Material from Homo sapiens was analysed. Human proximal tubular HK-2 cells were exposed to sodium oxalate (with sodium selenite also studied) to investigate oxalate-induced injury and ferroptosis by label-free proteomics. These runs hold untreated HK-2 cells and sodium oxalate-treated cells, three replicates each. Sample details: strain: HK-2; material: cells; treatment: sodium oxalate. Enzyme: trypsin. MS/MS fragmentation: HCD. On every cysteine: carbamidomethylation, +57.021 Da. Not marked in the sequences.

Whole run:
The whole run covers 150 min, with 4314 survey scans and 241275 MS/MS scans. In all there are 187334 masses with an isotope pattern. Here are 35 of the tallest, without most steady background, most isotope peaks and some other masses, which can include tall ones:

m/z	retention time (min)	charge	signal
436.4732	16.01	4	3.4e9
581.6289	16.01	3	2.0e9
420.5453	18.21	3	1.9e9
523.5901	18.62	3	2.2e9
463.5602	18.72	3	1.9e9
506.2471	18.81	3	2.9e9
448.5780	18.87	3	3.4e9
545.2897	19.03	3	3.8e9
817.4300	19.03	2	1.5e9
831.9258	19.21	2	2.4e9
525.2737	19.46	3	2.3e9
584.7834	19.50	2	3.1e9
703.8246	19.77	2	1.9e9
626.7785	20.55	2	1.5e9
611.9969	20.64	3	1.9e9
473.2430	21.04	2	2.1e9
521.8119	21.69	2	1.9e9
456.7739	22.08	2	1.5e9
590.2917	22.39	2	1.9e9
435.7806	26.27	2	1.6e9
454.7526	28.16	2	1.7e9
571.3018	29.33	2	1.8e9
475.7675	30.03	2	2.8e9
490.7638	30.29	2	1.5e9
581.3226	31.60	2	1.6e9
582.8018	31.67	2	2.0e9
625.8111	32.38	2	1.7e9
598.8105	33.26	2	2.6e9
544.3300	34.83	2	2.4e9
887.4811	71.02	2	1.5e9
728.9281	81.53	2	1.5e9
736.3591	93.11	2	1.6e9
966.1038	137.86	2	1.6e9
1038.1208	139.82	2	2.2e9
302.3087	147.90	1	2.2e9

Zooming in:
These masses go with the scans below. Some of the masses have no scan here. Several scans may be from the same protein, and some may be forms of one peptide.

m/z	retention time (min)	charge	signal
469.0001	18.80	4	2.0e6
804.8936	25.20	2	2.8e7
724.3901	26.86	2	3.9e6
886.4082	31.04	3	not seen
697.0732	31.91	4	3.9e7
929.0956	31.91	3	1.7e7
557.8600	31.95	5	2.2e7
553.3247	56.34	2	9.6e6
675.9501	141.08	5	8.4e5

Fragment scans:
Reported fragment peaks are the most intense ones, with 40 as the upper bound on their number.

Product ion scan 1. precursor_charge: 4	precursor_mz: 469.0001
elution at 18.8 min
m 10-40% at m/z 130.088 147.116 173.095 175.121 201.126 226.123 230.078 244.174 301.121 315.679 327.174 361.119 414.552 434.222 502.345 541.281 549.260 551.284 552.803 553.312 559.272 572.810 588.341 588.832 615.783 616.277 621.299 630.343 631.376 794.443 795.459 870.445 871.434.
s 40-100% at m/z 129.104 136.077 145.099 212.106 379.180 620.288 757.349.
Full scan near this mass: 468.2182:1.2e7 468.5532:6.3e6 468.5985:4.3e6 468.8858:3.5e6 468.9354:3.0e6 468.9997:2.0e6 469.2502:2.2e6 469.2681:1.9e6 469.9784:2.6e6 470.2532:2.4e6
Likeliest peptide: SGGSTVHIHPQAAPVVCR
Est. probability: 60%
Peak labels: 175.12: y1; 315.68: y5++; 434.22: y3; 551.28: b11++; 630.34: y5

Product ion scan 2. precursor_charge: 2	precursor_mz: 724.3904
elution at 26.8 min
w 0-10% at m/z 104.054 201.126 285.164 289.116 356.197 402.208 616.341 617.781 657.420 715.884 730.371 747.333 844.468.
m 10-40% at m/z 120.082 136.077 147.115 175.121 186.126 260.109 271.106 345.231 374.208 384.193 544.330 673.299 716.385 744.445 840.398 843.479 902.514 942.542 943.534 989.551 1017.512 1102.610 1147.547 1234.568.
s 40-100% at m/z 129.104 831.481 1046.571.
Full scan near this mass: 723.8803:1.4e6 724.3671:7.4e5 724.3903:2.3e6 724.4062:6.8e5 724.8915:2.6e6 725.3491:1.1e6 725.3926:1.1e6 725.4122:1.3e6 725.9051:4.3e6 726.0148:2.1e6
Likeliest peptide: GSSGLGSASSIQAAVR
Est. probability: 99%
Peak labels: 175.12: y1; 201.13: SI internal; 271.11: b4-H2O; 289.12: b4; 345.23: y3; 374.21: a5; 384.19: b5-H2O; 402.21: b5; 544.33: y5; 657.42: y6; 715.88: prec-NH3++; 744.45: y7; 831.48: y8; 902.51: y9; 989.55: y10; 1046.57: y11

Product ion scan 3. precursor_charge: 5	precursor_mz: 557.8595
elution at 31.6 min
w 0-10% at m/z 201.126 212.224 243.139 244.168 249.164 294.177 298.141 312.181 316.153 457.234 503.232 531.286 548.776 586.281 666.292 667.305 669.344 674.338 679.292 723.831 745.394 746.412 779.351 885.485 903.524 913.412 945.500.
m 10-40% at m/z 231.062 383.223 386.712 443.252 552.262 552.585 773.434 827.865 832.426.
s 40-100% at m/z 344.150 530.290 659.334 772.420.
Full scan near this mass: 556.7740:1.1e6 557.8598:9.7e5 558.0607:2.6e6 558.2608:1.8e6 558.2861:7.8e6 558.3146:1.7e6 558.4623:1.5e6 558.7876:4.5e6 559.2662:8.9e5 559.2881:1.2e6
Likeliest peptide: QATYGYYLGNPAEFHDSSDHHTFK
Est. probability: 90%
Peak labels: 294.18: y2; 503.23: b5-H2O; 666.29: b6-H2O; 669.34: y5; 679.29: y11++; 779.35: y13++; 827.87: y14++; 913.41: y16++

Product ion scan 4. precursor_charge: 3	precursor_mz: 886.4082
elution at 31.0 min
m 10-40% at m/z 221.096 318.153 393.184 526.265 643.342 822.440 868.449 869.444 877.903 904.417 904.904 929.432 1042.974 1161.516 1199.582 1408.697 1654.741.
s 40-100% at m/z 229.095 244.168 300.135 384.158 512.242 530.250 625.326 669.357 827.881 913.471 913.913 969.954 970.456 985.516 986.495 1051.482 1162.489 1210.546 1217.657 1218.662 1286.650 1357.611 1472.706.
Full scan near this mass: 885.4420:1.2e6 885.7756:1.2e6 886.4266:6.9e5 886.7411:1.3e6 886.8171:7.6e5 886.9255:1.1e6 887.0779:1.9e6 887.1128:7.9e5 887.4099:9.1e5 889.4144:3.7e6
Likeliest peptide: ATYGYYLGNPAEFHDSSDHHTFK
Est. probability: 90%
Peak labels: 318.15: b3-H2O; 384.16: YGY internal; 393.18: b4; 669.36: y5; 827.88: y14++; 904.42: y16-H2O++; 904.90: y16-NH3++; 969.95: y17++; 970.46: y17++ isotope; 1042.97: y18-NH3++; 1051.48: y18++; 1161.52: y20++; 1210.55: y10; 1357.61: y11; 1654.74: y14

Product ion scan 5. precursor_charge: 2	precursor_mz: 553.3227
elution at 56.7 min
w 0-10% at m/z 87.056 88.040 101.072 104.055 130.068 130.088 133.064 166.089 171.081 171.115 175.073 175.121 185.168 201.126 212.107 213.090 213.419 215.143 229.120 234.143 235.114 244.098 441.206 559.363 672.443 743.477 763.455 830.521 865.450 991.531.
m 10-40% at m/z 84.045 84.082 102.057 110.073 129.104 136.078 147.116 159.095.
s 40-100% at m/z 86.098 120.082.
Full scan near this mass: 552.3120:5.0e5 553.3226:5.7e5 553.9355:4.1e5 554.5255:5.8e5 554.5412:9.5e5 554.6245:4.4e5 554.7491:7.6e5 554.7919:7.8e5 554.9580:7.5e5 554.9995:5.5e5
Likeliest peptide: SSTSALSAILR
Est. probability: 90%
Peak labels: 86.10: imm. L/I; 175.07: b2; 175.12: y1; 559.36: y5; 672.44: y6; 743.48: y7; 830.52: y8

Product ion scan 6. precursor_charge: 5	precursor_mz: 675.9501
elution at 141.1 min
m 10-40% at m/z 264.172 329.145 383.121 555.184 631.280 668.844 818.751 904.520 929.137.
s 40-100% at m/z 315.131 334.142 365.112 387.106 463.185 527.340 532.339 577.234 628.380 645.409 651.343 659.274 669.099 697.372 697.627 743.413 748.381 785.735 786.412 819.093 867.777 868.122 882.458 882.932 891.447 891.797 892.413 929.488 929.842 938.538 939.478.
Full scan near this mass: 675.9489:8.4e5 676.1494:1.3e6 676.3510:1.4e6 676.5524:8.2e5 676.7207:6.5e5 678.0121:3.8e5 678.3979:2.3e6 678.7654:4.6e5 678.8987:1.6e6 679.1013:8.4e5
Likeliest peptide: EDCSVLAFVLDHLLPHTQNAEDKDTPALAR
Est. probability: 60%
Peak labels: 264.17: y5++; 527.34: y5; 628.38: y6; 743.41: y7; 785.74: y21+++; 818.75: y22+++; 819.09: y22+++ isotope; 867.78: y23+++; 891.45: y24+++

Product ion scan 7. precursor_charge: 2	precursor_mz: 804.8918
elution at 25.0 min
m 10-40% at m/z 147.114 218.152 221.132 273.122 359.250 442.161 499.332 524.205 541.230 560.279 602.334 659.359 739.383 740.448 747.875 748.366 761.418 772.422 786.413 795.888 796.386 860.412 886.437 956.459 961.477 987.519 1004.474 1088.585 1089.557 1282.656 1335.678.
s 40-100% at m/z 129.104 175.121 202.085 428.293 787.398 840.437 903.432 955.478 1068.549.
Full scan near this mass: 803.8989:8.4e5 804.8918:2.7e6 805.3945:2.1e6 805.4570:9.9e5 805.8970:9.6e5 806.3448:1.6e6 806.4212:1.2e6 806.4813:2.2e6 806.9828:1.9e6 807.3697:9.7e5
Likeliest peptide: TFDQLTPDESK[Carbamyl]ER
Est. probability: 35%
Other candidates: KWDEFEDILEER (10%)
More than one peptide fits the precursor and some of the fragments.
Peak labels, assuming the first: 175.12: y1; 221.13: a2; 795.89: prec-H2O++; 796.39: prec-H2O++ isotope; 903.43: y7; 1004.47: y8

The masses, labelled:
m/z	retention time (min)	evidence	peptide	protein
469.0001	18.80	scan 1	SGGSTVHIHPQAAPVVCR (uncertain)	HUWE1, if the peptide is right
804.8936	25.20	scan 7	TFDQLTPDESK[Carbamyl]ER (only a guess)	RCN1, if the peptide is right
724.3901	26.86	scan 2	GSSGLGSASSIQAAVR	HUWE1
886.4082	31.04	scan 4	ATYGYYLGNPAEFHDSSDHHTFK	RCN1
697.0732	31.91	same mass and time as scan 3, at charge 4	QATYGYYLGNPAEFHDSSDHHTFK	RCN1
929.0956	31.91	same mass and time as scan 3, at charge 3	QATYGYYLGNPAEFHDSSDHHTFK	RCN1
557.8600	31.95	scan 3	QATYGYYLGNPAEFHDSSDHHTFK	RCN1
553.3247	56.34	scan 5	SSTSALSAILR	HUWE1
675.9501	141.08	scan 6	EDCSVLAFVLDHLLPHTQNAEDKDTPALAR (uncertain)	HUWE1, if the peptide is right

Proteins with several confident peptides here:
- Scans 2 and 5: 2 peptides of E3 ubiquitin-protein ligase HUWE1 (HUWE1, Q7Z6Z7). These scans cover residues 3116-3126 and 3751-3766 of its 4374 residues. Scans 1 and 6 may belong here too.
- Scans 3 and 4: 2 peptides of Reticulocalbin-1 (RCN1, Q15293). These scans cover residues 142-165 of its 331 residues. Scan 7 may belong here too.